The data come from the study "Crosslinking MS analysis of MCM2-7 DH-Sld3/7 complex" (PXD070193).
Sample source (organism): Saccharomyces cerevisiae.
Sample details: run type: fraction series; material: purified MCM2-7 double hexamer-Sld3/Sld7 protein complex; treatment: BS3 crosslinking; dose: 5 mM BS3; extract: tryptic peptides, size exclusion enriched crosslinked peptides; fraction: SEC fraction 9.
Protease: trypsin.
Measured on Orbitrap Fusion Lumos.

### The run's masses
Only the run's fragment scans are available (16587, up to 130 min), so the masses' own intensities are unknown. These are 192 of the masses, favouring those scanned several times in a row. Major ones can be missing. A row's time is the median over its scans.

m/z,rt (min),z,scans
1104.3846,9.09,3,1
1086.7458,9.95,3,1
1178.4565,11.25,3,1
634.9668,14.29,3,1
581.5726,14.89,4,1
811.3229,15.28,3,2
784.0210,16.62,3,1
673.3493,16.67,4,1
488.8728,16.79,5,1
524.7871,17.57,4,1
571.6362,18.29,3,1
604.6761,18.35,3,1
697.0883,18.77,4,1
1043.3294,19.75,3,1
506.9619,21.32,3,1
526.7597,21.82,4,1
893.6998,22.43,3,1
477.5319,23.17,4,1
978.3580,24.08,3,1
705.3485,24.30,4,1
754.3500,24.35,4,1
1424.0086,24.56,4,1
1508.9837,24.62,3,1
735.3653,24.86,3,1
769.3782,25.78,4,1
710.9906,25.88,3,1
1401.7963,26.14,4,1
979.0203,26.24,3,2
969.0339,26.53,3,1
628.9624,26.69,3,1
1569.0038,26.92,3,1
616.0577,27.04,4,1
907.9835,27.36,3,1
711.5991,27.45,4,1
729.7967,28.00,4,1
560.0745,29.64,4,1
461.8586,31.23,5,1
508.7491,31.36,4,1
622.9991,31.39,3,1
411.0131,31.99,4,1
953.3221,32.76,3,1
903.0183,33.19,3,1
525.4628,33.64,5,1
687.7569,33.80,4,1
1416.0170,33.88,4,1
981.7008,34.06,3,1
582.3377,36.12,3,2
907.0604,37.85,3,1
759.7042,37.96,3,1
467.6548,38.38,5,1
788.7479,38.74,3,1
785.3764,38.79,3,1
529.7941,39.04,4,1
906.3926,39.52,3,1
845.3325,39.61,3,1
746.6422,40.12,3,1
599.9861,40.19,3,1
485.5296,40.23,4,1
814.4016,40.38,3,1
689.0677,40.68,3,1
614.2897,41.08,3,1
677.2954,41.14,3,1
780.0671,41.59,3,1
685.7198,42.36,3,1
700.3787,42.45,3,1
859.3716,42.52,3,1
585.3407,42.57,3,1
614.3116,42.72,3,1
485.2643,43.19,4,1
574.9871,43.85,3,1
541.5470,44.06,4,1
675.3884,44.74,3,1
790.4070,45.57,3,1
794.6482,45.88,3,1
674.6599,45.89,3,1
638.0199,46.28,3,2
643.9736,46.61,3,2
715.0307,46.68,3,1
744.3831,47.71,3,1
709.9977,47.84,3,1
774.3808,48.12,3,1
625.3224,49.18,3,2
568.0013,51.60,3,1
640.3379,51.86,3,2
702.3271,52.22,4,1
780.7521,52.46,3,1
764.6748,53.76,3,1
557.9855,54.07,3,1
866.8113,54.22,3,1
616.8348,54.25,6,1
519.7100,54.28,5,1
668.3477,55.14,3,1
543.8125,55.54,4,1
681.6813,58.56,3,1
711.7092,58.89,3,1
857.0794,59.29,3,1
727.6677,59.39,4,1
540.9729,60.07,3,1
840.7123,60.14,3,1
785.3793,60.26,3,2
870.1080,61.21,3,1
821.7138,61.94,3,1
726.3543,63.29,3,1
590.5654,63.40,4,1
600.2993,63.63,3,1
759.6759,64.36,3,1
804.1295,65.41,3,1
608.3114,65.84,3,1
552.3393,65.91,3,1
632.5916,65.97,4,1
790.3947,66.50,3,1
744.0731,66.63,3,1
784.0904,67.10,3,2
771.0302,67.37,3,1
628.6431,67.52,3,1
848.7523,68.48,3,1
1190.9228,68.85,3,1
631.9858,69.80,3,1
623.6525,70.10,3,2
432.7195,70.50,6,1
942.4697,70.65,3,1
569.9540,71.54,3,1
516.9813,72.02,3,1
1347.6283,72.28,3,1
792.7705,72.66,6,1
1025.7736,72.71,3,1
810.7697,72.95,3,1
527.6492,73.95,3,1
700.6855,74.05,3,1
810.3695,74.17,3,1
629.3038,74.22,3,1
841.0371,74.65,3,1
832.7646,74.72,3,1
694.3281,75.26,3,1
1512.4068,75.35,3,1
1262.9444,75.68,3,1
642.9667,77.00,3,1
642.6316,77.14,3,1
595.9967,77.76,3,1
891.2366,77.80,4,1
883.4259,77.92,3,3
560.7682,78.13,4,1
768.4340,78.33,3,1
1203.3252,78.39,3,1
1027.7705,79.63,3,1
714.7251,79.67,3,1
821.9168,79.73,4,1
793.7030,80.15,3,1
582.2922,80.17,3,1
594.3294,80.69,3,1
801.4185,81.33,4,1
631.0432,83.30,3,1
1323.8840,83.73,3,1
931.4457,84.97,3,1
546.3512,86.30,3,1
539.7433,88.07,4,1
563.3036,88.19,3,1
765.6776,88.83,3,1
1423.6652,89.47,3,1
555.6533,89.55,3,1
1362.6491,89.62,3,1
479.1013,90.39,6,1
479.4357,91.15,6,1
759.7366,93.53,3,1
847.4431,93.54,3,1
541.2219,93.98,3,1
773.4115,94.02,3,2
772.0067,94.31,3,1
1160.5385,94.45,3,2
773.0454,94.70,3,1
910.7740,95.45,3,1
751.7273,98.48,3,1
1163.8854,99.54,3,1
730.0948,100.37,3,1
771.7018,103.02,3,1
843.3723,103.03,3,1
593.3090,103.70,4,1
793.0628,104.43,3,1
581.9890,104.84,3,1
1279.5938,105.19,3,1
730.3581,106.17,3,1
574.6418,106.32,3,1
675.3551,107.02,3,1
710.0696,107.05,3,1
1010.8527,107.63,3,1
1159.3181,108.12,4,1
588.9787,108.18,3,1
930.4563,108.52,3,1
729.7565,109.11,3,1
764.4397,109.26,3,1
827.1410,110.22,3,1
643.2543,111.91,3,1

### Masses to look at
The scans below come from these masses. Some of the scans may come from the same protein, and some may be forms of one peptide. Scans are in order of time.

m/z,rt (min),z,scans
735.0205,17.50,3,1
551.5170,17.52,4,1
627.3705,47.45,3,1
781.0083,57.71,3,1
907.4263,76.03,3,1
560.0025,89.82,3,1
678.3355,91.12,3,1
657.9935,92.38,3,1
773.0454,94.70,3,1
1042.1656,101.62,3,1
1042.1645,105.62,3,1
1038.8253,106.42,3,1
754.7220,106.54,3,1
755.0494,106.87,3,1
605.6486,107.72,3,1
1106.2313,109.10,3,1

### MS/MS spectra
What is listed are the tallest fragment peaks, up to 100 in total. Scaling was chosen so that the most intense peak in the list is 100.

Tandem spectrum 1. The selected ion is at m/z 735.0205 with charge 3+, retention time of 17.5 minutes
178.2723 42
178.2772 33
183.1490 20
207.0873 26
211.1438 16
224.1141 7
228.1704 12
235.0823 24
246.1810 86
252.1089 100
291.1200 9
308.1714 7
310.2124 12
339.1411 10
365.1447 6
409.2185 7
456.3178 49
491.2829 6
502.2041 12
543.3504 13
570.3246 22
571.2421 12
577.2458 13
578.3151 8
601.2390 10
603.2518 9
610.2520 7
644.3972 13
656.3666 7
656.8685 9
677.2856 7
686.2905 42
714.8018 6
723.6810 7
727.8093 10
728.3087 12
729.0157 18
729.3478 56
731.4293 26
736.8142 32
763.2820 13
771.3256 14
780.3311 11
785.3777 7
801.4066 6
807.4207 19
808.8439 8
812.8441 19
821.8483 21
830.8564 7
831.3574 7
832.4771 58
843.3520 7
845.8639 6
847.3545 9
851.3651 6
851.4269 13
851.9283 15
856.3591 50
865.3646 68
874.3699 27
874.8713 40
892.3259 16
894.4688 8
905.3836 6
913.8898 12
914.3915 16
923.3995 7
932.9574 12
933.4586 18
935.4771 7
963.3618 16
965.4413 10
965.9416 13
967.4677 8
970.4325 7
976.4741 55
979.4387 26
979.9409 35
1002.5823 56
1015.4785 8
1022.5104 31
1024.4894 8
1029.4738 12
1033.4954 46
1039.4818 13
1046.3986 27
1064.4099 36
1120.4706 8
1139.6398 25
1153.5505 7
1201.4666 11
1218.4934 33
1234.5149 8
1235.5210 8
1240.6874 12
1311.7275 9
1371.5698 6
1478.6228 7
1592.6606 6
Sequences that fit: {"HNSYTC(cam)EATHK(ac)TSTSPIVK": "90%"}
Fragment assignments:
mz,ion
183.1490,int(PI-CO)
211.1438,int(PI)
224.1141,a2
228.1704,y2-H2O
235.0823,b2-NH3
246.1810,y2
252.1089,b2
308.1714,int(HK(ac))
310.2124,int(PIV)
339.1411,b3
365.1447,int(NSY)
409.2185,int(THK(ac))
456.3178,y4
502.2041,b4
543.3504,y5
570.3246,y10++
601.2390,b10++
603.2518,b5
644.3972,y6
656.3666,y12++
656.8685,y12++ iso1
677.2856,b11-H2O++
686.2905,b11++
727.8093,b12-H2O++
728.3087,b12-H2O++ iso1
729.0157,prec-H2O+++
729.3478,prec-NH3+++
731.4293,y7
736.8142,b12++
763.2820,b6
771.3256,b13-H2O++
780.3311,b13++
821.8483,b14-H2O++
830.8564,b14++
831.3574,b14++ iso1
832.4771,y8
851.4269,y15++
851.9283,y15++ iso1
865.3646,b15-H2O++
874.3699,b15++
874.8713,b15++ iso1
892.3259,b7
913.8898,b16-H2O++
914.3915,b16-NH3++
932.9574,y16++
933.4586,y16++ iso1
963.3618,b8
967.4677,y17-H2O++
970.4325,b17-H2O++
976.4741,y17++
979.4387,b17++
979.9409,b17++ iso1
1002.5823,y9
1024.4894,y18-H2O++
1033.4954,y18++
1046.3986,b9-H2O
1064.4099,b9
1139.6398,y10
1201.4666,b10
1240.6874,y11
1311.7275,y12
1371.5698,b11

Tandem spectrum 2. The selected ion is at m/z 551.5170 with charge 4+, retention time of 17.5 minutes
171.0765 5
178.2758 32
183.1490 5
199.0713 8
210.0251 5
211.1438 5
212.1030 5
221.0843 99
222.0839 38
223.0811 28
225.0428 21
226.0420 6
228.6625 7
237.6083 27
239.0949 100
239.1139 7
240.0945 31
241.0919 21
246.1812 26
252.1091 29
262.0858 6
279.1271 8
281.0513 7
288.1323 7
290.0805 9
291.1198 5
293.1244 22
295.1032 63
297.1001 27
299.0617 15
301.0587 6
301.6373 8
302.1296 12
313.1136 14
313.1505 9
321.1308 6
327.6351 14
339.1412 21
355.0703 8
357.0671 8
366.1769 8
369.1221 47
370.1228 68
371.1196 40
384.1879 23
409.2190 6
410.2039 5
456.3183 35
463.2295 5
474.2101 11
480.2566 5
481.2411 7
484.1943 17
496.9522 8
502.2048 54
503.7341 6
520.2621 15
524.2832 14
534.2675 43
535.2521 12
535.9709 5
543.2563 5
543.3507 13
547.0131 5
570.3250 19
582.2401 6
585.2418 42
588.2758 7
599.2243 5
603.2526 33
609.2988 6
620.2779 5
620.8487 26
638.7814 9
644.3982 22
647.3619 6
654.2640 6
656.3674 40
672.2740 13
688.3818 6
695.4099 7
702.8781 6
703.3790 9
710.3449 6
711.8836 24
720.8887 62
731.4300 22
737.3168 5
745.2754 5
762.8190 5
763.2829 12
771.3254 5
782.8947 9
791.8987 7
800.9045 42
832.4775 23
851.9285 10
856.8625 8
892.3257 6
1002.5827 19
The same neutral mass as scan 1, at another charge and at about the same time. Shared peaks include scan 1's y4, y5, y6, y7, y8, y9, y10++ and y12++.
Sequences that fit: {"HNSYTC(cam)EATHK(ac)TSTSPIVK": "90%"}
Fragment assignments:
mz,ion
228.6625,y4++
246.1812,y2
252.1091,b2
293.1244,b5-H2O++
302.1296,b5++
321.1308,b3-H2O
339.1412,b3
409.2190,int(THK(ac))
456.3183,y4
474.2101,a4
480.2566,int(ATHK(ac))
484.1943,b4-H2O
502.2048,b4
534.2675,y14+++
543.3507,y5
547.0131,prec-H2O++++
570.3250,y10++
585.2418,b5-H2O
603.2526,b5
620.8487,y11++
644.3982,y6
647.3619,y12-H2O++
656.3674,y12++
711.8836,y13-H2O++
720.8887,y13++
731.4300,y7
745.2754,b6-H2O
763.2829,b6
771.3254,b13-H2O++
791.8987,y14-H2O++
800.9045,y14++
832.4775,y8
892.3257,b7
1002.5827,y9

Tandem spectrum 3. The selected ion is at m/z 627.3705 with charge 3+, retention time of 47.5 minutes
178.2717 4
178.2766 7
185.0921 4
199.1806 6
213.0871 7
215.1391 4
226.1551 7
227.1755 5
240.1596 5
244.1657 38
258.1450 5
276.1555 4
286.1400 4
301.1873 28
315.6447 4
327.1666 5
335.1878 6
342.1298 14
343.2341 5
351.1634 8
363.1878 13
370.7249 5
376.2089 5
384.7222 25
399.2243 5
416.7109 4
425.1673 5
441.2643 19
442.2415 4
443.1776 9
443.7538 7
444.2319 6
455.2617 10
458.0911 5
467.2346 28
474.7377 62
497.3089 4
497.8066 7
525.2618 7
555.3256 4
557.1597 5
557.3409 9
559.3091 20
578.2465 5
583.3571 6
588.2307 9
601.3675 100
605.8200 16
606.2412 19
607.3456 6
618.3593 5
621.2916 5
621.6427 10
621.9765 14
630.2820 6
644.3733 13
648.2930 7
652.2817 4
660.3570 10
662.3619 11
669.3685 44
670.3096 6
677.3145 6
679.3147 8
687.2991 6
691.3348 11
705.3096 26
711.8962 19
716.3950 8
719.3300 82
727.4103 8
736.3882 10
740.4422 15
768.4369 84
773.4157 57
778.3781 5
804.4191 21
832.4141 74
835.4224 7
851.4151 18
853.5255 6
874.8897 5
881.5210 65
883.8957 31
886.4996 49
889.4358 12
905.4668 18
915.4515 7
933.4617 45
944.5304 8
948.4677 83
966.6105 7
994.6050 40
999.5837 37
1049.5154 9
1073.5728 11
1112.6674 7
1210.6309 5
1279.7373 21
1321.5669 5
Sequences that fit: {"NNRLRNLLTVPVIMAR": "55%"}
Source protein: Pseudouridine synthase (PUS9, A6ZXT7), if the peptide is right
Fragment assignments:
mz,ion
376.2089,b6-NH3++
384.7222,b6++
441.2643,b7++
497.8066,b8++
740.4422,a6
768.4369,b6
853.5255,b15++
881.5210,b7
966.6105,a8
994.6050,b8

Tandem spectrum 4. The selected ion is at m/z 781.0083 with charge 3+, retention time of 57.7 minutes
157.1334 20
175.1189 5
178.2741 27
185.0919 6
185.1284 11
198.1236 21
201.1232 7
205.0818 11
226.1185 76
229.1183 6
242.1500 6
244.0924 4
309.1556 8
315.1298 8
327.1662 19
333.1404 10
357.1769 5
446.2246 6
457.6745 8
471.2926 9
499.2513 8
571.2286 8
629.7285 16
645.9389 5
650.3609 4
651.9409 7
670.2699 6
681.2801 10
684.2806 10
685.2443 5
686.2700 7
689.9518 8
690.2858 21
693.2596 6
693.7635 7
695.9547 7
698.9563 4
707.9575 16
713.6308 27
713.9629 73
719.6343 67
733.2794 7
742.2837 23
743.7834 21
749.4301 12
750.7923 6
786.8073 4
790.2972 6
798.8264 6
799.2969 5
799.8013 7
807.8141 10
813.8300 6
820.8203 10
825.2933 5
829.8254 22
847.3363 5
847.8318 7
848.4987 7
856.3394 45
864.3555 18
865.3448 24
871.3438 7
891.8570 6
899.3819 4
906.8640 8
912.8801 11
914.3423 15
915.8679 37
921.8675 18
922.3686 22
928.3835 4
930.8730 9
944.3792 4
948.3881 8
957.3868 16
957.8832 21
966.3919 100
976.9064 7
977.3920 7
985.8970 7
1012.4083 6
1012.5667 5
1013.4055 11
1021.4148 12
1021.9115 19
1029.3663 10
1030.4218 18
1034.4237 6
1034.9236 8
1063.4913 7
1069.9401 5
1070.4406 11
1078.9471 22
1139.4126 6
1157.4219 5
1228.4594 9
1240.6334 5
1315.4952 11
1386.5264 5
Sequences that fit: {"LAPQTTASANASAQDSDIDLQDA + a calcium ion in place of two protons (+37.947 Da) (site open)": "40%"}
Source protein: a variant or close relative of DNA replication licensing factor MCM7 (MCM7, P38132), if the peptide is right
Fragment assignments:
mz,ion
157.1334,a2
185.1284,b2
205.0818,y2
315.1298,y3-H2O
333.1404,y3
446.2246,y4
719.6343,y21+++
914.3423,y8
1029.3663,y9
1139.4126,y10-H2O
1157.4219,y10
1228.4594,y11
1315.4952,y12
1386.5264,y13

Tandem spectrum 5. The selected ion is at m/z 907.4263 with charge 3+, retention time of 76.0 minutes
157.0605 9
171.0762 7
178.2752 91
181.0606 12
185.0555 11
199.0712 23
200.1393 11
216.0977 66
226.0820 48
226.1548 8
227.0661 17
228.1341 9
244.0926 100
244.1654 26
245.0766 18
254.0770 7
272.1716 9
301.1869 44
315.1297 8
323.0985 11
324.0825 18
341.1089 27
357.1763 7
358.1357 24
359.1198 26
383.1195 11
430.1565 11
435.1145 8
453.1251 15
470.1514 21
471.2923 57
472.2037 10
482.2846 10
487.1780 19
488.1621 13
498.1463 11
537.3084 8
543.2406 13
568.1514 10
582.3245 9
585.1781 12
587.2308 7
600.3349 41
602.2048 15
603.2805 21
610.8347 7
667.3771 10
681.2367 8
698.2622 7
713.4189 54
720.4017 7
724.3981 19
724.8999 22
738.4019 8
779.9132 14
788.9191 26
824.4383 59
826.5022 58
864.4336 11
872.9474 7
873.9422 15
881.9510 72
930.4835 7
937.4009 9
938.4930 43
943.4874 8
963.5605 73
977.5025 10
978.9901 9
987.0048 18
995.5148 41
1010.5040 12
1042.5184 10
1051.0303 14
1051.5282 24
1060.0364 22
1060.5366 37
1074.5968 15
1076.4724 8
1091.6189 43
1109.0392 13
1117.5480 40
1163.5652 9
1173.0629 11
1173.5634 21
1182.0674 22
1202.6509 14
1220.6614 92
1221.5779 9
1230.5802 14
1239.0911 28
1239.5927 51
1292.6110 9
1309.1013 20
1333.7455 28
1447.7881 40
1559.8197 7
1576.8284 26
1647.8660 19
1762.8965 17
Sequences that fit: {"NENEDENLDAENIEQHLLEK(ac)GPK": "90%"}
Source protein: DNA replication licensing factor MCM7 (MCM7, P38132)
Fragment assignments:
mz,ion
200.1393,int(NL-CO)
216.0977,a2
226.0820,b2-H2O
226.1548,y2-H2O
227.0661,b2-NH3
228.1341,int(NL)
244.0926,b2
244.1654,y2
245.0766,int(ED)
301.1869,y3
315.1297,int(AEN)
341.1089,b3-NH3
357.1763,int(ENL)
358.1357,b3
359.1198,int(NED)
430.1565,int(DAEN)
470.1514,b4-NH3
471.2923,y4
472.2037,int(DENL)
482.2846,y8++
487.1780,b4
488.1621,int(ENED)
537.3084,y9-H2O++
582.3245,y5-H2O
585.1781,b5-NH3
600.3349,y5
602.2048,b5
610.8347,y10++
667.3771,y11++
713.4189,y6
724.3981,y12++
724.8999,y12++ iso1
779.9132,y13-H2O++
788.9191,y13++
824.4383,y14++
826.5022,y7
872.9474,y15-H2O++
881.9510,y15++
938.4930,y16++
963.5605,y8
987.0048,y17-NH3++
995.5148,y17++
1051.0303,y18-H2O++
1051.5282,y18-NH3++
1060.0364,y18++
1060.5366,y18++ iso1
1074.5968,y9-NH3
1091.6189,y9
1109.0392,y19-NH3++
1117.5480,y19++
1173.0629,y20-H2O++
1173.5634,y20-NH3++
1182.0674,y20++
1202.6509,y10-H2O
1220.6614,y10
1230.5802,y21-NH3++
1239.0911,y21++
1239.5927,y21++ iso1
1333.7455,y11
1447.7881,y12
1576.8284,y13
1647.8660,y14
1762.8965,y15

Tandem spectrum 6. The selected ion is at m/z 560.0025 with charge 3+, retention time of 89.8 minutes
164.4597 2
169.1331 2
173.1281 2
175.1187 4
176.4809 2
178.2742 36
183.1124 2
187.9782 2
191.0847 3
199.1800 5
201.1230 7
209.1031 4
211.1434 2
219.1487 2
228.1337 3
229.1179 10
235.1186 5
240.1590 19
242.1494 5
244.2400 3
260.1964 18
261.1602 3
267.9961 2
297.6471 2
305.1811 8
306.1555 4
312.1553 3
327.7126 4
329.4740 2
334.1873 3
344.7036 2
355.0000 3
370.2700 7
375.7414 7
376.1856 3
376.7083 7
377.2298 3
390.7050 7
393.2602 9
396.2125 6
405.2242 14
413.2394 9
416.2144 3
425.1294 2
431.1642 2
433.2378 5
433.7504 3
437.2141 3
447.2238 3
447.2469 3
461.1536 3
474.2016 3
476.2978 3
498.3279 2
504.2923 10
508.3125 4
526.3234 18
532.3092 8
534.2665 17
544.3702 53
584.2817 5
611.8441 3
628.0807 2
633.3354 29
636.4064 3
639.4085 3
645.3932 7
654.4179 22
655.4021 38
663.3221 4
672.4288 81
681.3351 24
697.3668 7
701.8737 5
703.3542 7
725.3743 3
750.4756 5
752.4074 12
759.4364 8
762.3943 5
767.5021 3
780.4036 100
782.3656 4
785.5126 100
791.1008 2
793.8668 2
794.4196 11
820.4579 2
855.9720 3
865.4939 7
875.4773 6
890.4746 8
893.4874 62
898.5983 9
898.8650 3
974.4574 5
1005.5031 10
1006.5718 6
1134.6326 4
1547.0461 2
Sequences that fit: unknown

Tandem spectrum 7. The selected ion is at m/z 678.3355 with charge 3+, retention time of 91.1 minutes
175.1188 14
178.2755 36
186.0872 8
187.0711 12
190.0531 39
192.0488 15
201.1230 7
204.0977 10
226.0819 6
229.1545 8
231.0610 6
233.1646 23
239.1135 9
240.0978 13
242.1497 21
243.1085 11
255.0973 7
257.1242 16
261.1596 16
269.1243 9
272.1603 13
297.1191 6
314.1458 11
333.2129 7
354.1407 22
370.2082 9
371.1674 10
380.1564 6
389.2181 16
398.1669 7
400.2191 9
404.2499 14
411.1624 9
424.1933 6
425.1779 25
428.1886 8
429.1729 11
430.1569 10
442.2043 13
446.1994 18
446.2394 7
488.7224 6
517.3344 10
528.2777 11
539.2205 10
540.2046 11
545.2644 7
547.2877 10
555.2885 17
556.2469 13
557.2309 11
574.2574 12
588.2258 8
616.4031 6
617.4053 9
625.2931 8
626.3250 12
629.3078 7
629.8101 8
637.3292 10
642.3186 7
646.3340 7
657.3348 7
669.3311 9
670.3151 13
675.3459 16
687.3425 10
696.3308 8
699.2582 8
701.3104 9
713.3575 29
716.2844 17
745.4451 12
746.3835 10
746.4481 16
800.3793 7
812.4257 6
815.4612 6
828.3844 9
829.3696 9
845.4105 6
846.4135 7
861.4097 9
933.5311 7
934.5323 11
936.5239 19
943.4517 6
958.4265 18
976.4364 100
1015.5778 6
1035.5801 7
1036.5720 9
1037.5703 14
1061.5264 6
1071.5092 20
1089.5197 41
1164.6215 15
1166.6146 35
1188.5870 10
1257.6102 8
Sequences that fit: {"FLQGTQADDLVSAIQQNAN": "99%"}
Source protein: DNA replication licensing factor MCM7 (MCM7, P38132)
Fragment assignments:
mz,ion
186.0872,y2-H2O
187.0711,y2-NH3
204.0977,y2
233.1646,a2
261.1596,b2
272.1603,int(SAI)
314.1458,int(QNA)
370.2082,int(IQQ)
371.1674,int(QQN)
389.2181,b3
400.2191,int(LQGT)
428.1886,y4-H2O
429.1729,y4-NH3
430.1569,int(QADD)
442.2043,int(QQNA)
446.1994,y4
446.2394,b4
547.2877,b5
557.2309,y5-NH3
574.2574,y5
657.3348,b6-H2O
670.3151,y6-NH3
675.3459,b6
687.3425,y6
746.3835,b7
828.3844,y8-NH3
845.4105,y8
861.4097,b8
958.4265,b9-H2O
976.4364,b9
1061.5264,a10
1071.5092,b10-H2O
1089.5197,b10
1188.5870,b11
1257.6102,b12-H2O

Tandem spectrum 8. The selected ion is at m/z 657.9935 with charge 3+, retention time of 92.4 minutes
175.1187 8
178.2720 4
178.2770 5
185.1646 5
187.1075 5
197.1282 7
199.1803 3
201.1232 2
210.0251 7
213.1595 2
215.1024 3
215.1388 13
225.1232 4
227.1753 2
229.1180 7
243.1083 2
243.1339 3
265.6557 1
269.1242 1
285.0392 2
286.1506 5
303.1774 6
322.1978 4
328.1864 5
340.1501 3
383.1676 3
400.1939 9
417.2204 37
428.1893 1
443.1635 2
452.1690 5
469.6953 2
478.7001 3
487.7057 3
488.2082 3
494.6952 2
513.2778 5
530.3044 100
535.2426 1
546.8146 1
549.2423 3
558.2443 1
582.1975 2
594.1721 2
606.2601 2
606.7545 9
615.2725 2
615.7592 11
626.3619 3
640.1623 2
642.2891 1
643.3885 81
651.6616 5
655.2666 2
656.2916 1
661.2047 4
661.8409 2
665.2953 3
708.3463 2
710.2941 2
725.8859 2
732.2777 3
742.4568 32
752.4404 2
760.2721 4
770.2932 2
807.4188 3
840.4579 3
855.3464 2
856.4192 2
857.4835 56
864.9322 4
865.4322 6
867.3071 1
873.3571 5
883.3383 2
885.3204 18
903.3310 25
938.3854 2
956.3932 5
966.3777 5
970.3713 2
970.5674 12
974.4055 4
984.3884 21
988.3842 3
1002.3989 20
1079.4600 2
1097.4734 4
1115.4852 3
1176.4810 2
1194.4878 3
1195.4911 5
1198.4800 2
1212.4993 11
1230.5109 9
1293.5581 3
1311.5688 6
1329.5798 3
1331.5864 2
Sequences that fit: {"EIDYKDDVLDVILNQR with an aluminium ion in place of three protons (+23.958 Da); the site is not settled": "90%"}
Source protein: DNA replication licensing factor MCM7 (MCM7, P38132)
Fragment assignments:
mz,ion
175.1187,y1
185.1646,int(VL-CO)
187.1075,int(DV-CO)
199.1803,int(IL-CO)
201.1232,int(ID-CO)
213.1595,int(VL)
215.1024,int(DV)
215.1388,a2
225.1232,b2-H2O
227.1753,int(IL)
229.1180,int(ID)
243.1083,int(NQ)
243.1339,b2
265.6557,y4++
286.1506,y2-NH3
303.1774,y2
322.1978,y5++
328.1864,int(DVL)
340.1501,b3-H2O
400.1939,y3-NH3
417.2204,y3
443.1635,b7-H2O++
452.1690,b7++
513.2778,y4-NH3
530.3044,y4
549.2423,b9-H2O++
558.2443,b9++
606.7545,b10-H2O++
615.7592,b10++
626.3619,y5-NH3
643.3885,y5
656.2916,b11-H2O++
665.2953,b11++
742.4568,y6
770.2932,b6-H2O
840.4579,y7-NH3
856.4192,y14-H2O++
857.4835,y7
885.3204,b7-H2O
903.3310,b7
970.5674,y8
974.4055,a8
984.3884,b8-H2O
1002.3989,b8
1097.4734,b9-H2O
1115.4852,b9
1212.4993,b10-H2O
1230.5109,b10
1311.5688,b11-H2O
1329.5798,b11

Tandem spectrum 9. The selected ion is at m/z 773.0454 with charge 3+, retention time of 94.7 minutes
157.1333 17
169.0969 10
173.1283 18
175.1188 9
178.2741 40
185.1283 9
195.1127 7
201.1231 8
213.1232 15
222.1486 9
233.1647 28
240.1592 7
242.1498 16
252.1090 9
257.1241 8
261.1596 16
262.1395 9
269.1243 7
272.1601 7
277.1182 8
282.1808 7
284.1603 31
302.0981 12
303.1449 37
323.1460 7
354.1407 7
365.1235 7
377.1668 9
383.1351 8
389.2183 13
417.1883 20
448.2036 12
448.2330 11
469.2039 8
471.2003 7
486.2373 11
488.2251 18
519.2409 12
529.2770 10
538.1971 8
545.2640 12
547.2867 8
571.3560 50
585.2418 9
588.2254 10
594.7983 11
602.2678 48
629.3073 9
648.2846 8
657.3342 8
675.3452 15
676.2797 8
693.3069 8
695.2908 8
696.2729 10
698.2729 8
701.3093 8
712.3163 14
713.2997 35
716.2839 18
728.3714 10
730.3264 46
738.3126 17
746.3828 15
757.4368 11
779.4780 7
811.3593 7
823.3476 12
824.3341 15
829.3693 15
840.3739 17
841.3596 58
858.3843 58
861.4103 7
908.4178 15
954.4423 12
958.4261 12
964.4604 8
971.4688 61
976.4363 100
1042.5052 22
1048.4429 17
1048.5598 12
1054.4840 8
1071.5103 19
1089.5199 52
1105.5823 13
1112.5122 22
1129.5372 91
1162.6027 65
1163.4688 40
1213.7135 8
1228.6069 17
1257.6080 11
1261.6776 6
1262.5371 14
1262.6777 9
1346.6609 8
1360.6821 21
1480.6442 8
Compared with scan 7, the neutral mass is about 284.13 Da heavier. Recurring here: scan 7's b2, b3, b5, b6, b7, b8, b9 and b10. Shifted by that mass: scan 7's y2 to 488.2251 (y4 here), y4 to 730.3264 (y6 here), y5 to 858.3843 (y7 here), y6 to 971.4688 (y8 here), y8 to 1129.5372 (y10 here).
Sequences that fit: {"FLQGTQADDLVSAIQQNANHF": "99%"}
Source protein: DNA replication licensing factor MCM7 (MCM7, P38132)
Fragment assignments:
mz,ion
157.1333,int(AI-CO)
185.1283,int(AI)
233.1647,a2
242.1498,int(LQ)
252.1090,int(NH)
257.1241,int(QQ)
261.1596,b2
272.1601,int(SAI)
302.0981,int(ADD)
303.1449,y2
323.1460,int(ANH)
389.2183,b3
417.1883,y3
471.2003,y4-NH3
486.2373,y8++
488.2251,y4
529.2770,b5-H2O
547.2867,b5
585.2418,y5-NH3
602.2678,y5
657.3342,b6-H2O
675.3452,b6
713.2997,y6-NH3
728.3714,b7-H2O
730.3264,y6
746.3828,b7
841.3596,y7-NH3
858.3843,y7
861.4103,b8
954.4423,y8-NH3
958.4261,b9-H2O
971.4688,y8
976.4363,b9
1042.5052,y9
1071.5103,b10-H2O
1089.5199,b10
1112.5122,y10-NH3
1129.5372,y10
1228.6069,y11
1257.6080,b12-H2O
1346.6609,b13

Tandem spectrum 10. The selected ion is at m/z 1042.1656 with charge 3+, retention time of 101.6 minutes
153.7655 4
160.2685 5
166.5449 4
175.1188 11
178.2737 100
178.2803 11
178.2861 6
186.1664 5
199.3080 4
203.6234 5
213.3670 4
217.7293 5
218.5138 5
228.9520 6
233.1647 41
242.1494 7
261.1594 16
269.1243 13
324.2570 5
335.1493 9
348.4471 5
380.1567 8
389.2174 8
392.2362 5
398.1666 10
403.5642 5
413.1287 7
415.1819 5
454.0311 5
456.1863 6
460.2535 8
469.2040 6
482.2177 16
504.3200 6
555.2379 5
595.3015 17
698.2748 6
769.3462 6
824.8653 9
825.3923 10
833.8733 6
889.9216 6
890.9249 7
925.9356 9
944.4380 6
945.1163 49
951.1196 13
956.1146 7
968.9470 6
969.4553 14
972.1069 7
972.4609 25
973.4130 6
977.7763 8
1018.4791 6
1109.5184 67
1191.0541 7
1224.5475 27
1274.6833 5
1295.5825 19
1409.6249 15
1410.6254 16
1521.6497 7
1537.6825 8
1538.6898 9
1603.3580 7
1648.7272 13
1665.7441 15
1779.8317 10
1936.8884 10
Compared with scan 9, the neutral mass is about 807.36 Da heavier. Shared peaks include that scan's b2 and b3. Shifted by that mass: scan 9's y3 to 1224.5475 (y9 here), y4 to 1295.5825 (y10 here), y5 to 1409.6249 (y11 here), y6 to 1537.6825 (y12 here), y7 to 1665.7441 (y13 here).
Sequences that fit: {"FLQGTQADDLVSAIQQNAN(deam)HFTELFC(cam)R": "99%"}
Source protein: DNA replication licensing factor MCM7 (MCM7, P38132)
Fragment assignments:
mz,ion
175.1188,y1
233.1647,a2
242.1494,int(LQ)
261.1594,b2
335.1493,y2
389.2174,b3
415.1819,int(ADDL)
482.2177,y3
595.3015,y4
769.3462,y12++
824.8653,y13-NH3++
825.3923,y6
889.9216,y14++
968.9470,y16++
969.4553,y16++ iso1
972.4609,y7
1018.4791,y17++
1109.5184,y8
1224.5475,y9
1295.5825,y10
1409.6249,y11
1410.6254,y11 iso1
1537.6825,y12
1538.6898,y12 iso1
1648.7272,y13-NH3
1665.7441,y13
1936.8884,y16

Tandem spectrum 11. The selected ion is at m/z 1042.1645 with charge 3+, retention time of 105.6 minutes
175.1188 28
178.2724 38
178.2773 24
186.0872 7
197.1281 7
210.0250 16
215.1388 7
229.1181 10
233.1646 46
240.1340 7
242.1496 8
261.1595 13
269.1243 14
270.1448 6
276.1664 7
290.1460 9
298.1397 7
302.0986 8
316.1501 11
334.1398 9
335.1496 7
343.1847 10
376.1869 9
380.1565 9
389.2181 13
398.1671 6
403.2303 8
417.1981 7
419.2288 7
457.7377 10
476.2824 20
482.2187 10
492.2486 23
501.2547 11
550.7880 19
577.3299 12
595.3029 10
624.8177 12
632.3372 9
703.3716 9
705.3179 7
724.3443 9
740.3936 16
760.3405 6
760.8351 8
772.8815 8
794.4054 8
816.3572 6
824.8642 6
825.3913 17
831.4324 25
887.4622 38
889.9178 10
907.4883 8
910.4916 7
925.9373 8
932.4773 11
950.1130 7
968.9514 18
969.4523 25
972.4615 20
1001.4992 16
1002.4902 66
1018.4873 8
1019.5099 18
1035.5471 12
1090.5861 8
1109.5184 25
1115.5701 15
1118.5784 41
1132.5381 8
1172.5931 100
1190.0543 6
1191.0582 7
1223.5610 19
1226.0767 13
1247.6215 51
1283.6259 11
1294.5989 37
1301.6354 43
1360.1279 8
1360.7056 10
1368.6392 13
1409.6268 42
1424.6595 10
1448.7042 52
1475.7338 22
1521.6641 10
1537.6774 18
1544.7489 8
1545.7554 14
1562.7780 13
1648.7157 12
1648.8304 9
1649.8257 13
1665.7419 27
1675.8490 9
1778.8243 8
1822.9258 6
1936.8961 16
The same precursor as scan 10, but 4 min later. A modification may sit on another residue here, which would move the fragments between the two sites. Recurring here: that scan's y8, y11, y12, y13, y14++, y16, y16++ and y17++.
Sequences that fit: {"FLQGTQADDLVSAIQQN(deam)ANHFTELFC(cam)R": "99%"}
Source protein: DNA replication licensing factor MCM7 (MCM7, P38132)
Fragment assignments:
mz,ion
175.1188,y1
233.1646,a2
261.1595,b2
302.0986,int(ADD)
335.1496,y2
389.2181,b3
482.2187,y3
595.3029,y4
705.3179,y11++
724.3443,y5
760.3405,y12-H2O++
760.8351,y12-NH3++
824.8642,y13-NH3++
825.3913,y6
889.9178,y14++
968.9514,y16++
969.4523,y16++ iso1
972.4615,y7
1018.4873,y17++
1109.5184,y8
1132.5381,y19++
1190.0543,y20++
1223.5610,y9
1294.5989,y10
1360.1279,y24-NH3++
1368.6392,y24++
1409.6268,y11
1537.6774,y12
1648.7157,y13-NH3
1665.7419,y13
1778.8243,y14
1936.8961,y16

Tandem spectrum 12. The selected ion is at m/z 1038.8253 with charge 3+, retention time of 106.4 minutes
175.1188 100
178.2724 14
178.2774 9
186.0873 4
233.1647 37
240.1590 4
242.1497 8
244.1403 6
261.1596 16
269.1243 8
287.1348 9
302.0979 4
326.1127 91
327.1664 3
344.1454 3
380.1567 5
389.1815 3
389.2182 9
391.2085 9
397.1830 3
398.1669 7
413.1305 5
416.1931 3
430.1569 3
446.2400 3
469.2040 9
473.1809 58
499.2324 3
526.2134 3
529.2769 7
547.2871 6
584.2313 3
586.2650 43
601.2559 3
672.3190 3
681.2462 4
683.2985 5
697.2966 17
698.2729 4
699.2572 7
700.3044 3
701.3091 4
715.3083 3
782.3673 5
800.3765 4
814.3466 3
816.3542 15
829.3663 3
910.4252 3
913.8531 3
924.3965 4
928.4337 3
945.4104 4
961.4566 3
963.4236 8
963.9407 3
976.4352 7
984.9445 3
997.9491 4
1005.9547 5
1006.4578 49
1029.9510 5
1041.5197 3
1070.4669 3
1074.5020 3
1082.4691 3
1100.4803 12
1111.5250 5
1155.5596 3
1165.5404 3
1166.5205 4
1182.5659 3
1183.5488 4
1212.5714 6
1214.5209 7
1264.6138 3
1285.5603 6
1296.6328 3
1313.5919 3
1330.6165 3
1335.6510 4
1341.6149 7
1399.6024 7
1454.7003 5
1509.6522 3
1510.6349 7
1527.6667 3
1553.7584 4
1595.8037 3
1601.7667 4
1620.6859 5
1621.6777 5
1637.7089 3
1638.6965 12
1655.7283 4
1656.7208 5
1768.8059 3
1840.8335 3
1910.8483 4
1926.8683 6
Compared with scan 11, this peptide measures about 10.02 Da lighter. Shared peaks include scan 11's b2, b3 and y1. Shifted by that mass, divided by the ion's charge: scan 11's y11 to 1399.6024, y11++ to 700.3044, y12 to 1527.6667, y13 to 1655.7283, y14 to 1768.8059.
Sequences that fit: {"FLQGTQADDLVSAIQQNANHFTELFC(triox)R": "90%"}
Source protein: DNA replication licensing factor MCM7 (MCM7, P38132)
Fragment assignments:
mz,ion
175.1188,y1
186.0873,int(QG)
233.1647,a2
242.1497,int(LQ)
261.1596,b2
269.1243,int(QGT-H2O)
287.1348,int(QGT)
302.0979,int(ADD)
326.1127,y2
344.1454,int(DDL)
389.2182,b3
430.1569,int(QADD)
446.2400,b4
473.1809,y3
529.2769,b5-H2O
547.2871,b5
586.2650,y4
697.2966,y5-H2O
700.3044,y11++
715.3083,y5
816.3542,y6
945.4104,y7-H2O
963.4236,y7
963.9407,y16++
976.4352,b9
1082.4691,y8-H2O
1100.4803,y8
1214.5209,y9
1285.5603,y10
1399.6024,y11
1509.6522,y12-H2O
1510.6349,y12-NH3
1527.6667,y12
1637.7089,y13-H2O
1638.6965,y13-NH3
1655.7283,y13
1656.7208,y13 iso1
1768.8059,y14
1926.8683,y16

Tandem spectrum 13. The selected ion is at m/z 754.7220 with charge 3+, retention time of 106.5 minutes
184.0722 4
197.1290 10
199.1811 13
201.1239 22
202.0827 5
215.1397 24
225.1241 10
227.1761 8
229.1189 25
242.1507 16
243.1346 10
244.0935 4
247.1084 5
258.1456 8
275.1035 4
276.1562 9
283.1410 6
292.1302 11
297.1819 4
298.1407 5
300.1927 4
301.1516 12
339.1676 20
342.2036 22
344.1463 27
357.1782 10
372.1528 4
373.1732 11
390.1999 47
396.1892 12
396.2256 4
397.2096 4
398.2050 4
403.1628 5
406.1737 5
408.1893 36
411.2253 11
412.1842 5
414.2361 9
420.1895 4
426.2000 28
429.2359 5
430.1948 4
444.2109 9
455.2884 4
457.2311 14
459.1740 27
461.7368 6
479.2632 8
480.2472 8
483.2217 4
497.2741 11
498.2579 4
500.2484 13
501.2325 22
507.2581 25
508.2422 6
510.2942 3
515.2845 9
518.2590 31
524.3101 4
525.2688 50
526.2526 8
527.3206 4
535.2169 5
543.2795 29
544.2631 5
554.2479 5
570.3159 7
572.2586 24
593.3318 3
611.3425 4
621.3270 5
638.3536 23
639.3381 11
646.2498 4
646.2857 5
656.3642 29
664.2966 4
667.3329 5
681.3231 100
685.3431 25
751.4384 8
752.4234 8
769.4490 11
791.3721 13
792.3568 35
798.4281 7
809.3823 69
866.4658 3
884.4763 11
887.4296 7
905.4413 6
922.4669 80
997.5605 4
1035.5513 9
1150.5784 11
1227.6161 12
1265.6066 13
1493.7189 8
Sequences that fit: {"ELNSVIIDLDDILQYQNEK": "99%"}
Source protein: DNA replication licensing factor MCM7 (MCM7, P38132)
Fragment assignments:
mz,ion
184.0722,int(NS-H2O)
199.1811,int(II-CO)
201.1239,int(ID-CO)
202.0827,int(NS)
215.1397,a2
225.1241,b2-H2O
227.1761,int(II)
229.1189,int(ID)
242.1507,int(LQ)
243.1346,b2
244.0935,int(NE)
258.1456,y2-H2O
276.1562,y2
283.1410,int(NSV-H2O)
292.1302,int(QY)
300.1927,int(SVI)
301.1516,int(NSV)
339.1676,b3-H2O
342.2036,int(IID)
344.1463,int(DLD)
357.1782,b3
372.1528,int(QNE)
373.1732,y3-NH3
390.1999,y3
396.1892,y6-H2O++
406.1737,int(YQN)
414.2361,int(LNSV)
420.1895,int(QYQ)
426.2000,b4-H2O
444.2109,b4
455.2884,int(IIDL)
457.2311,int(IDLD)
459.1740,int(DLDD)
461.7368,y7++
500.2484,y4-H2O
501.2325,y4-NH3
515.2845,a5
518.2590,y4
525.2688,b5-H2O
526.2526,b5-NH3
535.2169,int(YQNE)
543.2795,b5
638.3536,b6-H2O
639.3381,b6-NH3
656.3642,b6
664.2966,y5-NH3
681.3231,y5
751.4384,b7-H2O
752.4234,b7-NH3
769.4490,b7
791.3721,y6-H2O
792.3568,y6-NH3
809.3823,y6
866.4658,b8-H2O
884.4763,b8
905.4413,y7-NH3
922.4669,y7
997.5605,b9
1035.5513,y8
1150.5784,y9
1227.6161,b11
1265.6066,y10
1493.7189,y12

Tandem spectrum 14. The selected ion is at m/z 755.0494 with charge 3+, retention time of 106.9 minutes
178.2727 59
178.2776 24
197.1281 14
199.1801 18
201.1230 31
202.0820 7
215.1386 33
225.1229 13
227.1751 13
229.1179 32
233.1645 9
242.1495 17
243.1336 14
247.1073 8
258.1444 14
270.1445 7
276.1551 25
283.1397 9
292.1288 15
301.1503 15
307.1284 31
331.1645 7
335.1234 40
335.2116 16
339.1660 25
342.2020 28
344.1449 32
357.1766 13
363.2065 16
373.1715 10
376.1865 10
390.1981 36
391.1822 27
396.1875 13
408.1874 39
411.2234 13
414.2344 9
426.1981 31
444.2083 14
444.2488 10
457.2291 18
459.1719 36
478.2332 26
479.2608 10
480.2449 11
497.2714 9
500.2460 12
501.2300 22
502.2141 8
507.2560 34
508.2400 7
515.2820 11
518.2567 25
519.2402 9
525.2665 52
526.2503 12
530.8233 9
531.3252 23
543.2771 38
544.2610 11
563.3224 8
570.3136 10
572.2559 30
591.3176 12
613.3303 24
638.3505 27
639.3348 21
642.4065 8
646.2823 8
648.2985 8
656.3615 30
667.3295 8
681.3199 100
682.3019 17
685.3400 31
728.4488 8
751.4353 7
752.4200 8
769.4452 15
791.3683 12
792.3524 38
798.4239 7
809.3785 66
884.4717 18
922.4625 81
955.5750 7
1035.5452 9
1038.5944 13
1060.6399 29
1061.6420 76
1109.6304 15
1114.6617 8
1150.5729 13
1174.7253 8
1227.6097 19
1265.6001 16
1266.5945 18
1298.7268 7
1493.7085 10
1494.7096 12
Sequences that fit: {"ELNSVIIDLDDILQYQNEK picked at isotope +1": "70%"}
Source protein: DNA replication licensing factor MCM7 (MCM7, P38132), if the peptide is right
Fragment assignments:
mz,ion
199.1801,int(II-CO)
201.1230,int(ID-CO)
202.0820,int(NS)
215.1386,a2
225.1229,b2-H2O
227.1751,int(II)
229.1179,int(ID)
242.1495,int(LQ)
243.1336,b2
258.1444,y2-H2O
276.1551,y2
283.1397,int(NSV-H2O)
292.1288,int(QY)
301.1503,int(NSV)
339.1660,b3-H2O
342.2020,int(IID)
344.1449,int(DLD)
357.1766,b3
373.1715,y3-NH3
390.1981,y3
396.1875,y6-H2O++
414.2344,int(LNSV)
426.1981,b4-H2O
444.2083,b4
457.2291,int(IDLD)
459.1719,int(DLDD)
500.2460,y4-H2O
501.2300,y4-NH3
515.2820,a5
518.2567,y4
525.2665,b5-H2O
526.2503,b5-NH3
543.2771,b5
638.3505,b6-H2O
639.3348,b6-NH3
656.3615,b6
681.3199,y5
751.4353,b7-H2O
752.4200,b7-NH3
769.4452,b7
791.3683,y6-H2O
792.3524,y6-NH3
809.3785,y6
884.4717,b8
922.4625,y7
1035.5452,y8
1150.5729,y9
1227.6097,b11
1265.6001,y10
1266.5945,y10 iso1
1493.7085,y12
1494.7096,y12 iso1

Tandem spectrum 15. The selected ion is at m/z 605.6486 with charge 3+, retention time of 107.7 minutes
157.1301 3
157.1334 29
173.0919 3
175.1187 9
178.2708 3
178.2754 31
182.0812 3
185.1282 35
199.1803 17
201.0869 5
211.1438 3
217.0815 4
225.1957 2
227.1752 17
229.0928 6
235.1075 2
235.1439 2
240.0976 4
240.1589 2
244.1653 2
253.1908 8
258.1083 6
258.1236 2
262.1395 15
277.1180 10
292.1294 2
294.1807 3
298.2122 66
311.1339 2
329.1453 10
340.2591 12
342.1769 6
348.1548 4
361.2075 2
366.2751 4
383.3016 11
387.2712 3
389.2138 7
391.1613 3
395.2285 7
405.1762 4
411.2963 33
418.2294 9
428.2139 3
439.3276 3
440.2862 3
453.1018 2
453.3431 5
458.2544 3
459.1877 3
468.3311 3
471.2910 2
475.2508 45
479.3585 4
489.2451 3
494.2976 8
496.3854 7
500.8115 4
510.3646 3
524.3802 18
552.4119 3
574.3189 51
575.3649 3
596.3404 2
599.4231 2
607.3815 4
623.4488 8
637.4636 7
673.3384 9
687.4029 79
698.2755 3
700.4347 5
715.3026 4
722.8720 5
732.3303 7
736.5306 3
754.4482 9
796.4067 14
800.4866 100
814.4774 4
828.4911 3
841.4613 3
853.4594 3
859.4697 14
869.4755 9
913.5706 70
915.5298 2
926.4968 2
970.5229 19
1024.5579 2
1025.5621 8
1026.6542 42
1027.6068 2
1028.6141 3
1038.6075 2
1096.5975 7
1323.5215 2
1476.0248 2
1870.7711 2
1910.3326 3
Sequences that fit: {"NNLFNEITDFLVTFK": "90%"}
Source protein: DNA replication licensing factor MCM7 (MCM7, P38132)
Fragment assignments:
mz,ion
229.0928,b2
294.1807,y2
342.1769,b3
395.2285,y3
489.2451,b4
494.2976,y4
607.3815,y5
715.3026,b6-NH3
732.3303,b6
754.4482,y6
869.4755,y7
970.5229,y8

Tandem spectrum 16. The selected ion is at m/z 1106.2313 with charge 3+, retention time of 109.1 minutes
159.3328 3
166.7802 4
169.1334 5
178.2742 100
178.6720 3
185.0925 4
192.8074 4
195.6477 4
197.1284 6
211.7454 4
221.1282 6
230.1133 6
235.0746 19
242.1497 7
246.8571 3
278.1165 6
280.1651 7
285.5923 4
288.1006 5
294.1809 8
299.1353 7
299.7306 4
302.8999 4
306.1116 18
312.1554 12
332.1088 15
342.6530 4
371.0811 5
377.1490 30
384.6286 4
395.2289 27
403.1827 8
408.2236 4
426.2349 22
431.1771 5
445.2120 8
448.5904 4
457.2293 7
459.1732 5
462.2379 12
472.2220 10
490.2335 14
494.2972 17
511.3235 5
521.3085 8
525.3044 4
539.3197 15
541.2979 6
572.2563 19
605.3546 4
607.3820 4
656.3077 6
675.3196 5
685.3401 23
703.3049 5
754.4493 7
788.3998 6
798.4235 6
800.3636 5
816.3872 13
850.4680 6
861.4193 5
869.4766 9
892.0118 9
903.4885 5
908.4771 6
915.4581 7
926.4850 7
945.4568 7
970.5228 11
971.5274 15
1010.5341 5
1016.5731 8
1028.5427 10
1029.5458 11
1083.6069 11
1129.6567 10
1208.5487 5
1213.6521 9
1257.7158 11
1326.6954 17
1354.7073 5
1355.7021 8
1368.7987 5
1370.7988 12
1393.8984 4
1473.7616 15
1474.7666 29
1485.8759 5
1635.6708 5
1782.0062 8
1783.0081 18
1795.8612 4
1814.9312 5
Relative to scan 15, this peptide measures about 1501.75 Da heavier. Shared peaks include scan 15's y2, y3, y4, y5, y6, y7 and y8.
Sequences that fit: {"M(ox)SAALPSIQLPVDYNNLFNEITDFLVTFK": "99%"}
Source protein: DNA replication licensing factor MCM7 (MCM7, P38132)
Fragment assignments:
mz,ion
230.1133,int(SAA)
235.0746,b2
278.1165,a3
288.1006,b3-H2O
294.1809,y2
306.1116,b3
312.1554,int(PVD)
377.1490,b4
395.2289,y3
426.2349,y7-H2O++
462.2379,a5
472.2220,b5-H2O
490.2335,b5
494.2972,y4
539.3197,int(PSIQL)
607.3820,y5
656.3077,b7-H2O
703.3049,int(PVDYNN)
754.4493,y6
869.4766,y7
915.4581,b9
970.5228,y8
1010.5341,b10-H2O
1028.5427,b10
1029.5458,b10 iso1
1083.6069,y9
1326.6954,y11
1473.7616,y12
1814.9312,y15

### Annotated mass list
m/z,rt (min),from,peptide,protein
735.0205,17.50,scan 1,HNSYTC(cam)EATHK(ac)TSTSPIVK,-
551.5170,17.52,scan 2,HNSYTC(cam)EATHK(ac)TSTSPIVK,-
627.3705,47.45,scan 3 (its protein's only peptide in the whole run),NNRLRNLLTVPVIMAR (uncertain),"PUS9, if the peptide is right (rests on one peptide)"
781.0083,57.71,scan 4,LAPQTTASANASAQDSDIDLQDA with a calcium ion in place of two protons (+37.947 Da) (unlocalised) (only a guess),"a variant or close relative of MCM7, if the peptide is right"
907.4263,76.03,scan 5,NENEDENLDAENIEQHLLEK(ac)GPK,MCM7
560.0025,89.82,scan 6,not assigned,-
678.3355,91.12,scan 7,FLQGTQADDLVSAIQQNAN,MCM7
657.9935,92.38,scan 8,EIDYKDDVLDVILNQR + an aluminium ion in place of three protons (+23.958 Da) (site open),MCM7
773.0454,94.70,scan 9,FLQGTQADDLVSAIQQNANHF,MCM7
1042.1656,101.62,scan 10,FLQGTQADDLVSAIQQNAN(deam)HFTELFC(cam)R,MCM7
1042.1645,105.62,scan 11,FLQGTQADDLVSAIQQN(deam)ANHFTELFC(cam)R,MCM7
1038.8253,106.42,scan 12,FLQGTQADDLVSAIQQNANHFTELFC(triox)R,MCM7
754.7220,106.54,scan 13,ELNSVIIDLDDILQYQNEK,MCM7
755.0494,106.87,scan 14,ELNSVIIDLDDILQYQNEK picked at isotope +1 (uncertain),"MCM7, if the peptide is right"
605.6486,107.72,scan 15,NNLFNEITDFLVTFK,MCM7
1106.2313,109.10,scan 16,M(ox)SAALPSIQLPVDYNNLFNEITDFLVTFK,MCM7

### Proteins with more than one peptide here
- Scans 5, 7, 8, 9, 10, 11, 12, 13, 15 and 16: 8 peptides of DNA replication licensing factor MCM7 (MCM7, P38132). These scans cover residues 1-29, 40-62, 74-119 and 131-146 of its 845 residues. Scans 4 and 14 may belong here too.